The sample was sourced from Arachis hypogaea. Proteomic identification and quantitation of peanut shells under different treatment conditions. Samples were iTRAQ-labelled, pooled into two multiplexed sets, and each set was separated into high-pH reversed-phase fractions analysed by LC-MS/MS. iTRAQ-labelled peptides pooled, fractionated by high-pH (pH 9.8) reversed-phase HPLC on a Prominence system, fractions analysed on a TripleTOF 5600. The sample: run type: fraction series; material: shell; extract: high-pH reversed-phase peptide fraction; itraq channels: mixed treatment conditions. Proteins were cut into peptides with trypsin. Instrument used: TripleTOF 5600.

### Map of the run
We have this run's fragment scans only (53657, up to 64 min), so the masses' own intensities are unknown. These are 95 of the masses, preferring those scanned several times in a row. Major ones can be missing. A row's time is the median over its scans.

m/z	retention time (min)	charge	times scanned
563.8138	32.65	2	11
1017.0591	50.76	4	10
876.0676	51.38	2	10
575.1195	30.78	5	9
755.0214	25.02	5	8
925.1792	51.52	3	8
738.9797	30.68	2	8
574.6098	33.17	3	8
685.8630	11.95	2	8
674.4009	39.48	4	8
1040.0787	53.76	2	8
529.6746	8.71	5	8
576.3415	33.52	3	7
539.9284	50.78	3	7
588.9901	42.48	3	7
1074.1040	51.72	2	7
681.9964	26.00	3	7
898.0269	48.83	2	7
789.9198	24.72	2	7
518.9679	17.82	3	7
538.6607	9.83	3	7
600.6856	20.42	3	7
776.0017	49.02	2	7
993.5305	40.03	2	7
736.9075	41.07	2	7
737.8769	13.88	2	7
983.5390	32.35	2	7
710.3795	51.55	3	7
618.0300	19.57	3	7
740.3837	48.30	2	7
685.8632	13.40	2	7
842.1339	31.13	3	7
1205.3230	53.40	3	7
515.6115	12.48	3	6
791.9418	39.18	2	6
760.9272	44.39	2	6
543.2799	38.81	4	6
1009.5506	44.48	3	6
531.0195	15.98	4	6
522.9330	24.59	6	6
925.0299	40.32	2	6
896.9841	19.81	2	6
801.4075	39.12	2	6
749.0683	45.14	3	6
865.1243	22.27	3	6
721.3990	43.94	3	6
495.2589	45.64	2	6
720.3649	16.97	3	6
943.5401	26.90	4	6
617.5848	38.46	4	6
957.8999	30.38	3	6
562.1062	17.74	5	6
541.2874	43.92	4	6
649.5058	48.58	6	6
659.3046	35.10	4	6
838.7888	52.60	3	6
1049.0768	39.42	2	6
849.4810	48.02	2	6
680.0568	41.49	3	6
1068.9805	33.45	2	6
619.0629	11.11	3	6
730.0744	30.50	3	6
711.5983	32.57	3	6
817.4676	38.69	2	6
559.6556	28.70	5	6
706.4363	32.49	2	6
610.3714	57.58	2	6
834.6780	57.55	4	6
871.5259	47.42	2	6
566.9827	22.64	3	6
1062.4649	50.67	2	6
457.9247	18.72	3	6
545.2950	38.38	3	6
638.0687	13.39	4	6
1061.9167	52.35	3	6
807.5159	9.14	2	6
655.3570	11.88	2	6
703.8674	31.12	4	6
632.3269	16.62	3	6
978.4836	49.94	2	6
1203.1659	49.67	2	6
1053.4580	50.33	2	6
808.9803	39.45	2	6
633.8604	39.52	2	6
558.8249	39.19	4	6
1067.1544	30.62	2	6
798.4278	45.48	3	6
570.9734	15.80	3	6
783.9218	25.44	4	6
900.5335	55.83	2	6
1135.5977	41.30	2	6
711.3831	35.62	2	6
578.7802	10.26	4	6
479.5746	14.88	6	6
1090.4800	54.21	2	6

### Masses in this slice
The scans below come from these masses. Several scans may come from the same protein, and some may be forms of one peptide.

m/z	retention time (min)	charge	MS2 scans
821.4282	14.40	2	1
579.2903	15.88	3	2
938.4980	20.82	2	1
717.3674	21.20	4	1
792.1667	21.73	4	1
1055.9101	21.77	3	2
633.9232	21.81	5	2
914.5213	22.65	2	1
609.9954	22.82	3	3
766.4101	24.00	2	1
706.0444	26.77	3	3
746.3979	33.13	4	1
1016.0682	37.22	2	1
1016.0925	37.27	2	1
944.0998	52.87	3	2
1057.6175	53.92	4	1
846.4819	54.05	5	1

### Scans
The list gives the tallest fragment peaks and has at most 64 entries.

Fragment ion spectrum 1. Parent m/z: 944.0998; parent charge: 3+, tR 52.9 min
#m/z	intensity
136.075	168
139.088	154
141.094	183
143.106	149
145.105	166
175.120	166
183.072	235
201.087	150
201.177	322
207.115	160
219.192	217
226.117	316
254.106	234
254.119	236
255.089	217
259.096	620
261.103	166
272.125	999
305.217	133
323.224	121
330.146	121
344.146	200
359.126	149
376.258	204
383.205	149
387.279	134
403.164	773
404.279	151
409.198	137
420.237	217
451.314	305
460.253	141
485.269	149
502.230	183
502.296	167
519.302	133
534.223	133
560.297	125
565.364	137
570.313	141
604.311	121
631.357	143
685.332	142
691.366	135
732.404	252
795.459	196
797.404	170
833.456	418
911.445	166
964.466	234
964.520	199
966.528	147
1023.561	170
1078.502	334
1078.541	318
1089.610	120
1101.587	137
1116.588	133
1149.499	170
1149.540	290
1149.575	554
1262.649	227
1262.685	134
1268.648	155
Top hit: (+42.01)-ASAMVEDTSFEDDQLANMTTEDIVR, probability 0.90
Source protein: a variant or close relative of AAA+ ATPase domain-containing protein (Ahy_B06g081011, A0A444YJW3)
Peak annotations:
y1 175.120
b2 201.087
b3 272.125
VED internal 344.146
b4 403.164
y4-NH3 485.269
b5 502.230
y4 502.296
y8 964.466
y9 1078.502
y10 1149.540
y11 1262.649

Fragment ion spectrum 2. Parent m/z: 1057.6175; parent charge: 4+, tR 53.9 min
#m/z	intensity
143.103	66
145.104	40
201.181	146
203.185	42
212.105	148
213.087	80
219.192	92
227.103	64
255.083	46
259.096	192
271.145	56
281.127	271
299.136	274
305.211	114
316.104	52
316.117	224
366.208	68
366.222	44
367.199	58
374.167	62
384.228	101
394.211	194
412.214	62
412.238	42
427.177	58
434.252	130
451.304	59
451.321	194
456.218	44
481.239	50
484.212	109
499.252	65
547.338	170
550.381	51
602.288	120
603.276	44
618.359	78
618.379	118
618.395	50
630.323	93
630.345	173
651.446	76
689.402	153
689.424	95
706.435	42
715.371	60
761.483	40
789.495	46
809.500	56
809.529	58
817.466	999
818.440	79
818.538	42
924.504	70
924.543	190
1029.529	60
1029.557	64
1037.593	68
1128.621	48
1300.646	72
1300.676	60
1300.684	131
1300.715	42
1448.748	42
Top hit: (+304.21)-ELAAQPDVDGFLVGGASLK(+304.21)PEFIDIINSATVK(+304.21), probability 0.90
Source protein: Triosephosphate isomerase (Ahy_B08g094191, A0A444Y8D3)
Peak annotations:
cleaved tag 305.211
NSAT internal 374.167
LAAQ internal 384.228
b1 434.252
y1 451.321
b2 547.338
y2 550.381
PEFID internal 602.288
b3 618.379
y3 651.446
b4 689.424
PEFIDI internal 715.371
y5 809.500
b5 817.466
b7 1029.557
b8 1128.621
b10 1300.676

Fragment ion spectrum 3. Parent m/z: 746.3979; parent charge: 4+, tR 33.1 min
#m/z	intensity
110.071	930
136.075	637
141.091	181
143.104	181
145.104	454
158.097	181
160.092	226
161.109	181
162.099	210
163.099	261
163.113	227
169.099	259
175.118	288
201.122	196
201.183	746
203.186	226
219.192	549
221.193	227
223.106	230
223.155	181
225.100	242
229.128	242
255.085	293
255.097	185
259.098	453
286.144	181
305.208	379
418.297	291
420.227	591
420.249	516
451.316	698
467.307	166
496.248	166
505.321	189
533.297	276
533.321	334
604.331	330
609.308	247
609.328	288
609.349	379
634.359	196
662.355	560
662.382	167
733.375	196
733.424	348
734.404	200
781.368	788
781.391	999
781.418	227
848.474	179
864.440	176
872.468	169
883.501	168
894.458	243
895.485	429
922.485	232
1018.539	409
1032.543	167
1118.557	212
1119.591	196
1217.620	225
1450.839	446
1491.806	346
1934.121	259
Top hit: (+304.21)-DIEALGDK(+304.21)PAFVSHIGDISYAR, probability 0.98
Source protein: Purple acid phosphatase (Ahy_B03g062504, A0A444ZUB4)
Peak annotations:
H immonium 110.071
Y immonium 136.075
y1 175.118
y2-NH3 229.128
cleaved tag 305.208
y4 496.248
a2 505.321
b2 533.321
y11²⁺ 609.308
y5 609.328
a3 634.359
b3 662.355
y7 781.391
b11²⁺ 883.501
y8 894.458
b7 1018.539
y10 1118.557
y11 1217.620
b8 1450.839
p²⁺ 1491.806
b13-H2O 1934.121

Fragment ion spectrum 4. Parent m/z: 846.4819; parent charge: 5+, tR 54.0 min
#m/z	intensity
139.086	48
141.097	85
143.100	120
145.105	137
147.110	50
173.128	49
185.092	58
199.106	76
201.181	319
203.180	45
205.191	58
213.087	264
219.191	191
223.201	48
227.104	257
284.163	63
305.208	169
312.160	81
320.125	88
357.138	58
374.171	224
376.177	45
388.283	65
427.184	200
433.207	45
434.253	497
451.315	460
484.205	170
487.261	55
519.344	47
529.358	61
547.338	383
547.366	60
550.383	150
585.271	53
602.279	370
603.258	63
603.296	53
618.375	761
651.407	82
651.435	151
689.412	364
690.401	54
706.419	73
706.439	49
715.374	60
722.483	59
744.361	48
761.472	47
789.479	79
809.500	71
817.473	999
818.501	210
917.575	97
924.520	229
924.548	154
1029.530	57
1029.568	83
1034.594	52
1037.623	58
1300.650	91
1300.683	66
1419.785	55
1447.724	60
Relative to scan 2, this peptide measures about 0.93 Da heavier. Recurring here: that scan's b4, b5, b7, b10, y1, y2, y3 and y5.
Top hit: (+304.21)-ELAAQPDVDGFLVGGASLK(+304.21)PEFIDIIN(+0.98)SATVK(+304.21), probability 0.85; else something unlisted, probability 0.15
Source protein: Triosephosphate isomerase (Ahy_B08g094191, A0A444Y8D3)
Peak annotations:
PD-CO internal 185.092
PE-CO internal 199.106
PD internal 213.087
PE internal 227.104
DGF internal 320.125
PEF internal 374.171
PDVD internal 427.184
DGFL internal 433.207
b1 434.253
y1 451.315
PDVDG internal 484.205
a2 519.344
b2 547.338
y2 550.383
PEFID internal 602.279
b3 618.375
y3 651.435
b4 689.412
y4 722.483
a5 789.479
y5 809.500
b5 817.473
y6 924.520
b7 1029.568
y7 1037.623
b10 1300.683
b11 1447.724

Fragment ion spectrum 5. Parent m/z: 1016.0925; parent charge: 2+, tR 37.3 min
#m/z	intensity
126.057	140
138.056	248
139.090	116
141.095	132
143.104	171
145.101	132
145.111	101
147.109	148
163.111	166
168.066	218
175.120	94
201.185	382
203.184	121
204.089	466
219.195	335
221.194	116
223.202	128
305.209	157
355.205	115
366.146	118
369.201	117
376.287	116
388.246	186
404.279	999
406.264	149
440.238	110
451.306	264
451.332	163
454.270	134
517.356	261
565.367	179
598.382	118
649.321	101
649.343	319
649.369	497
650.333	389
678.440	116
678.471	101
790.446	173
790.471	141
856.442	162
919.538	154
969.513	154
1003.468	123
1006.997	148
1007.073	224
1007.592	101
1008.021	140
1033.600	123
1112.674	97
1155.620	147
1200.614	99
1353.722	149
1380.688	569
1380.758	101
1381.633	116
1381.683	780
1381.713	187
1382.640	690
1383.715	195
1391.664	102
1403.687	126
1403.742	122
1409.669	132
Top hit: (+304.21)-VLGTDELSAYLNK(+304.21), probability 0.99
Source protein: a variant or close relative of Casein kinase II subunit alpha (Ahy_Scaffold1g106987, A0A444WU11)
Peak annotations:
a1 376.287
b1 404.279
b2 517.356
y2 565.367
y3 678.440
b5 790.471
p-H2O²⁺ 1007.073
y7 1112.674
b10 1353.722

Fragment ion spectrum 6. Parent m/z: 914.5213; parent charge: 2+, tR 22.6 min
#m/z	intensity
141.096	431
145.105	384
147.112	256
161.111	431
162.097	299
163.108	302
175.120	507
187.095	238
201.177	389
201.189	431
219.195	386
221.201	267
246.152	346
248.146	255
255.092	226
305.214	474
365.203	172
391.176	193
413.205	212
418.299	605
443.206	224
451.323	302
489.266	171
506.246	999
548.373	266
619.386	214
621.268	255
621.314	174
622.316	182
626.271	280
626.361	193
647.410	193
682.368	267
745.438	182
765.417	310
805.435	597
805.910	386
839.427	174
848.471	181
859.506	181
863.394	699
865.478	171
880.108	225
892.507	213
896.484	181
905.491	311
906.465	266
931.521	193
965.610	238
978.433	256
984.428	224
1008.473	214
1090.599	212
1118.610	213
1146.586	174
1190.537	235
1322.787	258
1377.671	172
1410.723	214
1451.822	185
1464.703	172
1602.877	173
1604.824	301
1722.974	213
Top hit: (+304.21)-IK(+304.21)DIEDEMAR, probability 0.99
Source protein: Developmentally-regulated G-protein (Ahy_A10g048678, A0A445B5L1)
Peak annotations:
y1 175.120
y2 246.152
cleaved tag 305.214
b1 418.299
y4 506.246
y5 621.268
y7 863.394
p-H2O²⁺ 905.491
b3 965.610
y8 978.433
b6 1322.787
y9 1410.723
b7 1451.822

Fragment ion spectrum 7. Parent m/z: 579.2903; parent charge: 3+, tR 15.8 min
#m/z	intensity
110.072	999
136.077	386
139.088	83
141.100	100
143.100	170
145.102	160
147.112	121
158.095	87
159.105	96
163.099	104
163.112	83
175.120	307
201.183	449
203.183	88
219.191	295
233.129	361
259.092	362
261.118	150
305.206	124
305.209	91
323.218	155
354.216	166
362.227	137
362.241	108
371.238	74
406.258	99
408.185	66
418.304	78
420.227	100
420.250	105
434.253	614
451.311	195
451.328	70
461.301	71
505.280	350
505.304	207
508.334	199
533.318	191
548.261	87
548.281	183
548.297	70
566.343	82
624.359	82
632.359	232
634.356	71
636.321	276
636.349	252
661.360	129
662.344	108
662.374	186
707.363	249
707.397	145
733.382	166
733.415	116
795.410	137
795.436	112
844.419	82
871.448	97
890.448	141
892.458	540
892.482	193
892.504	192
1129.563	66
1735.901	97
Top hit: (+304.21)-EAMAHPYFNPVR, probability 0.99
Source protein: Casein kinase II subunit alpha (Ahy_Scaffold1g106987, A0A444WU11)
Peak annotations:
H immonium 110.072
Y immonium 136.077
y1-NH3 158.095
y1 175.120
cleaved tag 305.209
y3-NH3 354.216
y3 371.238
a1 406.258
b1 434.253
b2 505.280
y5 632.359
b3 636.321
b4 707.363
y6 795.410
b5 844.419
y7 892.458

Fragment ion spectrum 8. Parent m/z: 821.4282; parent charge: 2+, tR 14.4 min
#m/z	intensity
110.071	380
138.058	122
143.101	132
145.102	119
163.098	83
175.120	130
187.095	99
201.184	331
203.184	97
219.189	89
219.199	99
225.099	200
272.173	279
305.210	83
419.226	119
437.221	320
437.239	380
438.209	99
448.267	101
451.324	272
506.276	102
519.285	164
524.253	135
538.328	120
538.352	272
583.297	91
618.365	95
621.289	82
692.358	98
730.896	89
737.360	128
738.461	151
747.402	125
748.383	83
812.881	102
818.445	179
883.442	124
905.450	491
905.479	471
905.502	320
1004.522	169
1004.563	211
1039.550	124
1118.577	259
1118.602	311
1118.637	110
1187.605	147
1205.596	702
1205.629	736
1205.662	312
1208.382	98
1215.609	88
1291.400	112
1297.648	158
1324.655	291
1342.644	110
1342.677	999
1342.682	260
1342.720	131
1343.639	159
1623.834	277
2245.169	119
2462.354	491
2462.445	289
Top hit: WIHSNVSAEVASSVR, probability 0.99
Source protein: Triosephosphate isomerase (Ahy_B08g094191, A0A444Y8D3)
Peak annotations:
H immonium 110.071
y1 175.120
a2 272.173
b3-H2O 419.226
b3 437.221
HSNV internal 438.209
y5 519.285
b4 524.253
y6 618.365
b5-NH3 621.289
b6 737.360
y7 747.402
y8 818.445
y9 905.479
y10 1004.522
y11 1118.577
y12-H2O 1187.605
y12 1205.596
y13-H2O 1324.655
y13 1342.677

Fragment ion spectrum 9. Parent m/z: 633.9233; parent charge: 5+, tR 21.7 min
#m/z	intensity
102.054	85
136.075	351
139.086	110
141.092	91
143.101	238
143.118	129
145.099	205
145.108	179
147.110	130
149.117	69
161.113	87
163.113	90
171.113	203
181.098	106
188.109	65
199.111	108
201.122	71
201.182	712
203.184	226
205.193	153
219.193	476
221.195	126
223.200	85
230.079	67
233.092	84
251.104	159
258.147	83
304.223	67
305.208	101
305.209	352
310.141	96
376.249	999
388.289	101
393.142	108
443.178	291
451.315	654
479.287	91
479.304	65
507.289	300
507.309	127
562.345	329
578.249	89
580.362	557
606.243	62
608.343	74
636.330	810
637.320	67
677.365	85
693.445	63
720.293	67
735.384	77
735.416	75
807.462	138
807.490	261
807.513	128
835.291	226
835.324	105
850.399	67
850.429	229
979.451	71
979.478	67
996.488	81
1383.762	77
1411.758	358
Top hit: (+304.21)-AMEVDEK(+304.21)PTEDYNDIGGLEK(+304.21), probability 0.99
Source protein: AAA+ ATPase domain-containing protein (Ahy_B06g081011, A0A444YJW3)
Peak annotations:
E immonium 102.054
Y immonium 136.075
IG-CO internal 143.118
IG internal 171.113
ND internal 230.079
b1 376.249
DYN internal 393.142
PTED internal 443.178
y1 451.315
a2 479.287
b2 507.289
y2-H2O 562.345
y2 580.362
PTEDY internal 606.243
a3 608.343
b3 636.330
y3 693.445
y5 807.490
b5 850.429
b6 979.478
b7 1411.758

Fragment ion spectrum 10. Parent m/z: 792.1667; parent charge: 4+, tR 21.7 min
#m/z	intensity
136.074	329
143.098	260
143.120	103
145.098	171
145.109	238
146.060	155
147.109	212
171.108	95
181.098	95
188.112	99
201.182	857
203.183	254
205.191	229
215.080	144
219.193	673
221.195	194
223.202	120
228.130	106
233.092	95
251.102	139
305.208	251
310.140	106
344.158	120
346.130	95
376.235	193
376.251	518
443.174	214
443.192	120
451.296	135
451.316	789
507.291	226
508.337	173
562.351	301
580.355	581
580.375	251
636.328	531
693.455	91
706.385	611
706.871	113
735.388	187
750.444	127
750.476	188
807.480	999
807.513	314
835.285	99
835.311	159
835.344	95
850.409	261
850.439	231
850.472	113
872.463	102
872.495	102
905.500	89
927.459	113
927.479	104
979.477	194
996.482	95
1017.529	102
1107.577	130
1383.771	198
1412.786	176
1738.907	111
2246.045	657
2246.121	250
The same neutral mass as scan 9, in a different charge state and at about the same time. Shared peaks include that scan's b2, b3, b5, b6, y1, y2, y3 and y5.
Top hit: (+304.21)-AMEVDEK(+304.21)PTEDYNDIGGLEK(+304.21), probability 0.99
Source protein: AAA+ ATPase domain-containing protein (Ahy_B06g081011, A0A444YJW3)
Peak annotations:
Y immonium 136.074
b1 376.251
PTED internal 443.174
y1 451.316
b2 507.291
y2-H2O 562.351
y2 580.355
b3 636.328
y3 693.455
b7²⁺ 706.385
b4 735.388
y4 750.476
y5 807.480
b5 850.439
b11²⁺ 927.479
b6 979.477
b10 1738.907
b14 2246.045

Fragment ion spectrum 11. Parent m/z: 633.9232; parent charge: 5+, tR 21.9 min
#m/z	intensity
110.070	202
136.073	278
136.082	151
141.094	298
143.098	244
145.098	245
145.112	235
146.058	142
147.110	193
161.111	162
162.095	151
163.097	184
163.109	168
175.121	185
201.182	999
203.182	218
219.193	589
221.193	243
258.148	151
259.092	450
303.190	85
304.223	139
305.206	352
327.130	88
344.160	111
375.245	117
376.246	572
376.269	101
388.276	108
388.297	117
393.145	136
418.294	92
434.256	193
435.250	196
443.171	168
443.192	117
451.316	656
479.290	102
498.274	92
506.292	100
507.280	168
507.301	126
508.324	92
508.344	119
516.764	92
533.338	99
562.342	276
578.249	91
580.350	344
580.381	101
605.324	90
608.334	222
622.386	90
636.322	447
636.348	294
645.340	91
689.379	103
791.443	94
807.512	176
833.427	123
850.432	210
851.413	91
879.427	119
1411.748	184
The same precursor as scan 9 and at about the same time. The peaks in common include scan 9's b1, b2, b3, b5, b7, y1 and y2.
Top hit: (+304.21)-AMEVDEK(+304.21)PTEDYNDIGGLEK(+304.21), probability 0.90
Source protein: AAA+ ATPase domain-containing protein (Ahy_B06g081011, A0A444YJW3)
Peak annotations:
Y immonium 136.073
cleaved tag 305.206
b1 376.246
PTED internal 443.171
y1 451.316
a2 479.290
b2 507.280
y2-H2O 562.342
y2 580.350
a3 608.334
b3 636.322
b5 850.432
b7 1411.748

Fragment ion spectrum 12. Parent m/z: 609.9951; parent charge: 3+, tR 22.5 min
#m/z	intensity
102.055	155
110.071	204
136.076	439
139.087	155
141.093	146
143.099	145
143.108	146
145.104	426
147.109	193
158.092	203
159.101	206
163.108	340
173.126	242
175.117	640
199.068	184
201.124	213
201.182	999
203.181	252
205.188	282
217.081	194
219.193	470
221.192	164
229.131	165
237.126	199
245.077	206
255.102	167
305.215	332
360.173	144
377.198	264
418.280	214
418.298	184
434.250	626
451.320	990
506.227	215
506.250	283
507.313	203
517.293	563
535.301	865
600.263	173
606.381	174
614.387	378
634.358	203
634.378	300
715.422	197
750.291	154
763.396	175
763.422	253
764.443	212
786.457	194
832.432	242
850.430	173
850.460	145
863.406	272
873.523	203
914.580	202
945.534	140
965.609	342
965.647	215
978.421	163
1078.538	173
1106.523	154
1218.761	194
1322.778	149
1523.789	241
Same neutral mass as scan 6, at another charge and at about the same time. Recurring here: scan 6's b1, b3, b6, y1, y7 and y8.
Top hit: (+304.21)-IK(+304.21)DIEDEMAR, probability 0.90
Source protein: Developmentally-regulated G-protein (Ahy_A10g048678, A0A445B5L1)
Peak annotations:
E immonium 102.055
y1-NH3 158.092
y1 175.117
y2-NH3 229.131
cleaved tag 305.215
y3-NH3 360.173
y3 377.198
b1 418.298
y7 863.406
b3 965.609
y8 978.421
b6 1322.778

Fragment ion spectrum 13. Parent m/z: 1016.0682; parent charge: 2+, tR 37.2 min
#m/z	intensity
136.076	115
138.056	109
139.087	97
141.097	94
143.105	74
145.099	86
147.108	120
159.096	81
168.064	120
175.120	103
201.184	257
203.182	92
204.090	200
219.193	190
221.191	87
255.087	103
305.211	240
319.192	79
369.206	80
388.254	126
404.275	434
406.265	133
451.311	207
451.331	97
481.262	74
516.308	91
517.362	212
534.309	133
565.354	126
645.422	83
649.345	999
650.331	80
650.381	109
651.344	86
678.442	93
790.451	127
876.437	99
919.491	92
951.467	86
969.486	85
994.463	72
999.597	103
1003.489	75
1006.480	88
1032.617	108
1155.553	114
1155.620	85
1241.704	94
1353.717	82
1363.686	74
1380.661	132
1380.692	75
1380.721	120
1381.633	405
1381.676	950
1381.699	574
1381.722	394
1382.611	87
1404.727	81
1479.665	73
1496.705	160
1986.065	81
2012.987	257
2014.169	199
Same precursor as scan 5 and at about the same time. Recurring here: scan 5's b1, b2, b10, y2 and y3.
Top hit: (+304.21)-VLGTDELSAYLNK(+304.21), probability 0.99
Source protein: a variant or close relative of Casein kinase II subunit alpha (Ahy_Scaffold1g106987, A0A444WU11)
Peak annotations:
Y immonium 136.076
cleaved tag 305.211
b1 404.275
y1 451.311
b2 517.362
y2 565.354
y3 678.442
b5 790.451
b6 919.491
y6 999.597
y8 1241.704
b10 1353.717

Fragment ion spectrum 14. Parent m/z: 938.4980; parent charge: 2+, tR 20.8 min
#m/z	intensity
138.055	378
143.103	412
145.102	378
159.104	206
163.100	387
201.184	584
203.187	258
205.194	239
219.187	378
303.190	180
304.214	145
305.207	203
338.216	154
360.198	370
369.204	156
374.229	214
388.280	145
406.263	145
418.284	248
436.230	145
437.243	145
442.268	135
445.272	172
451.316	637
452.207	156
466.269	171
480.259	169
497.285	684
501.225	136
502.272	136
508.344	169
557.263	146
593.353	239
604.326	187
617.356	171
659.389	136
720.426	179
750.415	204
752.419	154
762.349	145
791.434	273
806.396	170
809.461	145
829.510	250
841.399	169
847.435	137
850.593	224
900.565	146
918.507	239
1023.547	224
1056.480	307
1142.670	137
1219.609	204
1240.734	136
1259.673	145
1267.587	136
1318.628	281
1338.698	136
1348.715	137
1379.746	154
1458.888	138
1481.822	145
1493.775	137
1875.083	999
Top hit: unidentified

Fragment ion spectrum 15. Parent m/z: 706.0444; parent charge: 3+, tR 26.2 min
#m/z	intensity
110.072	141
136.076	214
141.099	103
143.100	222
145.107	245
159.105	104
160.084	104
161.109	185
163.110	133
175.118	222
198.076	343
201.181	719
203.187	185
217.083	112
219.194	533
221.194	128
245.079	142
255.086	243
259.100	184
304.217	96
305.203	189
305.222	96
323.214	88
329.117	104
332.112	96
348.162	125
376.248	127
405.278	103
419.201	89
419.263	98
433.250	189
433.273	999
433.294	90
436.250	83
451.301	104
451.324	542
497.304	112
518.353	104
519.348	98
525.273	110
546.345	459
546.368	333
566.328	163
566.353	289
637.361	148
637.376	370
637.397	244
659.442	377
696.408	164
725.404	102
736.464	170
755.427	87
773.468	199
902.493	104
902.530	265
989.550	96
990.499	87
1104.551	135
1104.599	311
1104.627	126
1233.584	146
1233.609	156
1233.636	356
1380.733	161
Top hit: (+304.21)-QLLNESN(+0.98)EFVADK(+304.21), probability 0.98
Source protein: Triosephosphate isomerase (Ahy_B08g094191, A0A444Y8D3)
Peak annotations:
ESN(+0.98) internal 332.112
a1 405.278
y5-H2O²⁺ 433.250
b1 433.273
y1 451.324
a2 518.353
b2 546.345
y2 566.353
y3 637.376
b3 659.442
y4 736.464
b4 773.468
b5 902.530
b6 989.550
b7 1104.599
b8 1233.636

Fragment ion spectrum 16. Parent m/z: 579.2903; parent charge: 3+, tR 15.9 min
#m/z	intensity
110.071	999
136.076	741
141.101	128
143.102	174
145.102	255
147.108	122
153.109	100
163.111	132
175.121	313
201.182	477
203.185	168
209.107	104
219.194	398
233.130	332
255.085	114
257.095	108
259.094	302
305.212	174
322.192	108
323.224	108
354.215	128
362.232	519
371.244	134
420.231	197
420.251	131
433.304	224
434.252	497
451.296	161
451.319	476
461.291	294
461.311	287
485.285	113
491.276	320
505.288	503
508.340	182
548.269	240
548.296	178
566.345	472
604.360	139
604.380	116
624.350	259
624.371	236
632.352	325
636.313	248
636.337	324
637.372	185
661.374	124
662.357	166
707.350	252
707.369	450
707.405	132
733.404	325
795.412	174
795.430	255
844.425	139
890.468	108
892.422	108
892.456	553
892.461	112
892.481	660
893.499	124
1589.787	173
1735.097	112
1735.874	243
The same precursor as scan 7 and at about the same time. Shared peaks include scan 7's b2, b4, b5, y1, y3, y5, y6 and y7.
Top hit: (+304.21)-EAMAHPYFNPVR, probability 0.99
Source protein: Casein kinase II subunit alpha (Ahy_Scaffold1g106987, A0A444WU11)
Peak annotations:
H immonium 110.071
Y immonium 136.076
y1 175.121
cleaved tag 305.212
y3-NH3 354.215
y3 371.244
b1 434.252
y4 485.285
b2 505.288
y5 632.352
b3 636.337
b4 707.369
y6 795.412
b5 844.425
y7 892.461

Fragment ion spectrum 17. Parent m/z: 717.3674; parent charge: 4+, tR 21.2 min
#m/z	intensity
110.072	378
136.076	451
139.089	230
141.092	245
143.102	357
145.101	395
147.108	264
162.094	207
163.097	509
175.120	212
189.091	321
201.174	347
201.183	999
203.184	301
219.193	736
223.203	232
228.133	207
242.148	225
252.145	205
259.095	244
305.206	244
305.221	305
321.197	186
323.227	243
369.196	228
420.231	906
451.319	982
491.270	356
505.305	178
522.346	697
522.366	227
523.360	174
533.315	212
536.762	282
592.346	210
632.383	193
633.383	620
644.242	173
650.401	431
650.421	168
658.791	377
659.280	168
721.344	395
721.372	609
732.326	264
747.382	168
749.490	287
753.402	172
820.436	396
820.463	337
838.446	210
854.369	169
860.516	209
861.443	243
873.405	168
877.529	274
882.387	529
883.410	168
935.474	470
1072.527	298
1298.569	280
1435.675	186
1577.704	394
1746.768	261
Top hit: (+304.21)-DATEVN(+0.98)HEDFNEGIIQVQAK(+304.21), probability 0.99
Source protein: AAA+ ATPase domain-containing protein (Ahy_B06g081011, A0A444YJW3)
Peak annotations:
H immonium 110.072
y1 451.319
b2 491.270
y2 522.346
b7²⁺ 536.762
y3-NH3 633.383
y3 650.421
b9²⁺ 658.791
b4 721.372
b10²⁺ 732.326
y4 749.490
b5 820.436
y5-NH3 860.516
y5 877.529
b13²⁺ 882.387
b6 935.474
b7 1072.527
b9-H2O 1298.569
b11 1577.704
b13-NH3 1746.768

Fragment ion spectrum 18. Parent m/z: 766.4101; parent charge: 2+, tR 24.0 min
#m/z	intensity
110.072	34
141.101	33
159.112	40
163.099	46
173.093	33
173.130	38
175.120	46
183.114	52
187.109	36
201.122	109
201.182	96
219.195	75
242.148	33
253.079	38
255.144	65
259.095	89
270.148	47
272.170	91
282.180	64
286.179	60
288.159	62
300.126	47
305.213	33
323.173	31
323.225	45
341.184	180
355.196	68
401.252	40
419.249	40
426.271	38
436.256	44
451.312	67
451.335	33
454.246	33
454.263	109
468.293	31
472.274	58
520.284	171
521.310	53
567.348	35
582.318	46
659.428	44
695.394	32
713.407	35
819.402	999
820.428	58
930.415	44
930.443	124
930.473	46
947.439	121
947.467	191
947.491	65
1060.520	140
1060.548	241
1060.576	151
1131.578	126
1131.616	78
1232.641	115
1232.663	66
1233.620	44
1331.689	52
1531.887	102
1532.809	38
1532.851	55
Top hit: ISVTALQPSDTFPR, probability 0.99
Source protein: Glycine cleavage system P protein (Ahy_B06g085827, A0A444YVR3)
Peak annotations:
SV-CO internal 159.112
TA internal 173.093
a2 173.130
y1 175.120
b2-H2O 183.114
SV internal 187.109
b2 201.122
LQ internal 242.148
y2-NH3 255.144
y2 272.170
b3-H2O 282.180
b5-H2O 454.263
b5 472.274
y4 520.284
b6-H2O 567.348
b7 713.407
y7 819.402
y8-NH3 930.443
y8 947.467
y9 1060.548
y10 1131.578
y11 1232.641
y12 1331.689

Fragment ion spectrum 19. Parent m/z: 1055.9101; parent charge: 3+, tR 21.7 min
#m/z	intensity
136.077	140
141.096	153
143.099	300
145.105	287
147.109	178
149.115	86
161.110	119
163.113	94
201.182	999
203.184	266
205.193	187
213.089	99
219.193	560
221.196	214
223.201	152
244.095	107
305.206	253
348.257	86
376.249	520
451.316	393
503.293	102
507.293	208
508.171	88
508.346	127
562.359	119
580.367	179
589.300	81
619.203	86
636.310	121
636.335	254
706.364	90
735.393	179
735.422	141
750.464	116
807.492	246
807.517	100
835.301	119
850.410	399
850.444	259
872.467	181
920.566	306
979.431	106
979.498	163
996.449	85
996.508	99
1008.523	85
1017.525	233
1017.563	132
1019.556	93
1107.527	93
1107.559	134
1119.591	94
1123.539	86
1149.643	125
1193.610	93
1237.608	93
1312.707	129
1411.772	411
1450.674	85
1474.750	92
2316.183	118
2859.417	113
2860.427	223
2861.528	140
The same neutral mass as scan 10, in a different charge state and at about the same time. Recurring here: scan 10's b2, b3, b4, b5, y1, y2, y4 and y5.
Top hit: (+304.21)-AMEVDEK(+304.21)PTEDYNDIGGLEK(+304.21), probability 0.99
Source protein: AAA+ ATPase domain-containing protein (Ahy_B06g081011, A0A444YJW3)
Peak annotations:
Y immonium 136.077
a1 348.257
b1 376.249
y1 451.316
b2 507.293
DYND internal 508.171
y2-H2O 562.359
y2 580.367
b3 636.335
b4 735.393
y4 750.464
y5 807.492
b5 850.444
y6 920.566
b14²⁺ 1123.539
y8 1149.643
y9 1312.707
b7 1411.772
y15 2316.183

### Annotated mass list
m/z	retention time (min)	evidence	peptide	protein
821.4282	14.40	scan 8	WIHSNVSAEVASSVR	Triosephosphate isomerase (A0A444Y8D3)
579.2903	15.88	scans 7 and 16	(+304.21)-EAMAHPYFNPVR	Casein kinase II subunit alpha (A0A444WU11)
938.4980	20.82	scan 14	no label	-
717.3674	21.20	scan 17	(+304.21)-DATEVN(+0.98)HEDFNEGIIQVQAK(+304.21)	AAA+ ATPase domain-containing protein (A0A444YJW3)
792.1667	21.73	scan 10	(+304.21)-AMEVDEK(+304.21)PTEDYNDIGGLEK(+304.21)	AAA+ ATPase domain-containing protein (A0A444YJW3)
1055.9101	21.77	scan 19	(+304.21)-AMEVDEK(+304.21)PTEDYNDIGGLEK(+304.21)	AAA+ ATPase domain-containing protein (A0A444YJW3)
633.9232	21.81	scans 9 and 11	(+304.21)-AMEVDEK(+304.21)PTEDYNDIGGLEK(+304.21)	AAA+ ATPase domain-containing protein (A0A444YJW3)
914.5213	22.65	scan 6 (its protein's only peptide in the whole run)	(+304.21)-IK(+304.21)DIEDEMAR	Developmentally-regulated G-protein (A0A445B5L1) (rests on one peptide)
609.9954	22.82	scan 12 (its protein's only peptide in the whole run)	(+304.21)-IK(+304.21)DIEDEMAR	Developmentally-regulated G-protein (A0A445B5L1) (rests on one peptide)
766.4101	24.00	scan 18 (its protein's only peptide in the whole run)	ISVTALQPSDTFPR	Glycine cleavage system P protein (A0A444YVR3) (rests on one peptide)
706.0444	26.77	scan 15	(+304.21)-QLLNESN(+0.98)EFVADK(+304.21)	Triosephosphate isomerase (A0A444Y8D3)
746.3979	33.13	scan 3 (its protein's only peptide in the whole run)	(+304.21)-DIEALGDK(+304.21)PAFVSHIGDISYAR	Purple acid phosphatase (A0A444ZUB4) (rests on one peptide)
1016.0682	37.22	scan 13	(+304.21)-VLGTDELSAYLNK(+304.21)	a variant or close relative of Casein kinase II subunit alpha (A0A444WU11)
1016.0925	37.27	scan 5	(+304.21)-VLGTDELSAYLNK(+304.21)	a variant or close relative of Casein kinase II subunit alpha (A0A444WU11)
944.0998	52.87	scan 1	(+42.01)-ASAMVEDTSFEDDQLANMTTEDIVR	a variant or close relative of AAA+ ATPase domain-containing protein (A0A444YJW3)
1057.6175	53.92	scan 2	(+304.21)-ELAAQPDVDGFLVGGASLK(+304.21)PEFIDIINSATVK(+304.21)	Triosephosphate isomerase (A0A444Y8D3)
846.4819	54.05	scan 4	(+304.21)-ELAAQPDVDGFLVGGASLK(+304.21)PEFIDIIN(+0.98)SATVK(+304.21)	Triosephosphate isomerase (A0A444Y8D3)

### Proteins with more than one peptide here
- Scans 1, 9, 10, 11, 17 and 19: 3 peptides of AAA+ ATPase domain-containing protein (Ahy_B06g081011, A0A444YJW3) or of its close relatives.
- Scans 2, 4, 8 and 15: 3 peptides of Triosephosphate isomerase (Ahy_B08g094191, A0A444Y8D3). These scans cover residues 101-113, 192-206 and 220-251 of its 252 residues.
- Scans 5, 7, 13 and 16: 2 peptides of Casein kinase II subunit alpha (Ahy_Scaffold1g106987, A0A444WU11) or of its close relatives.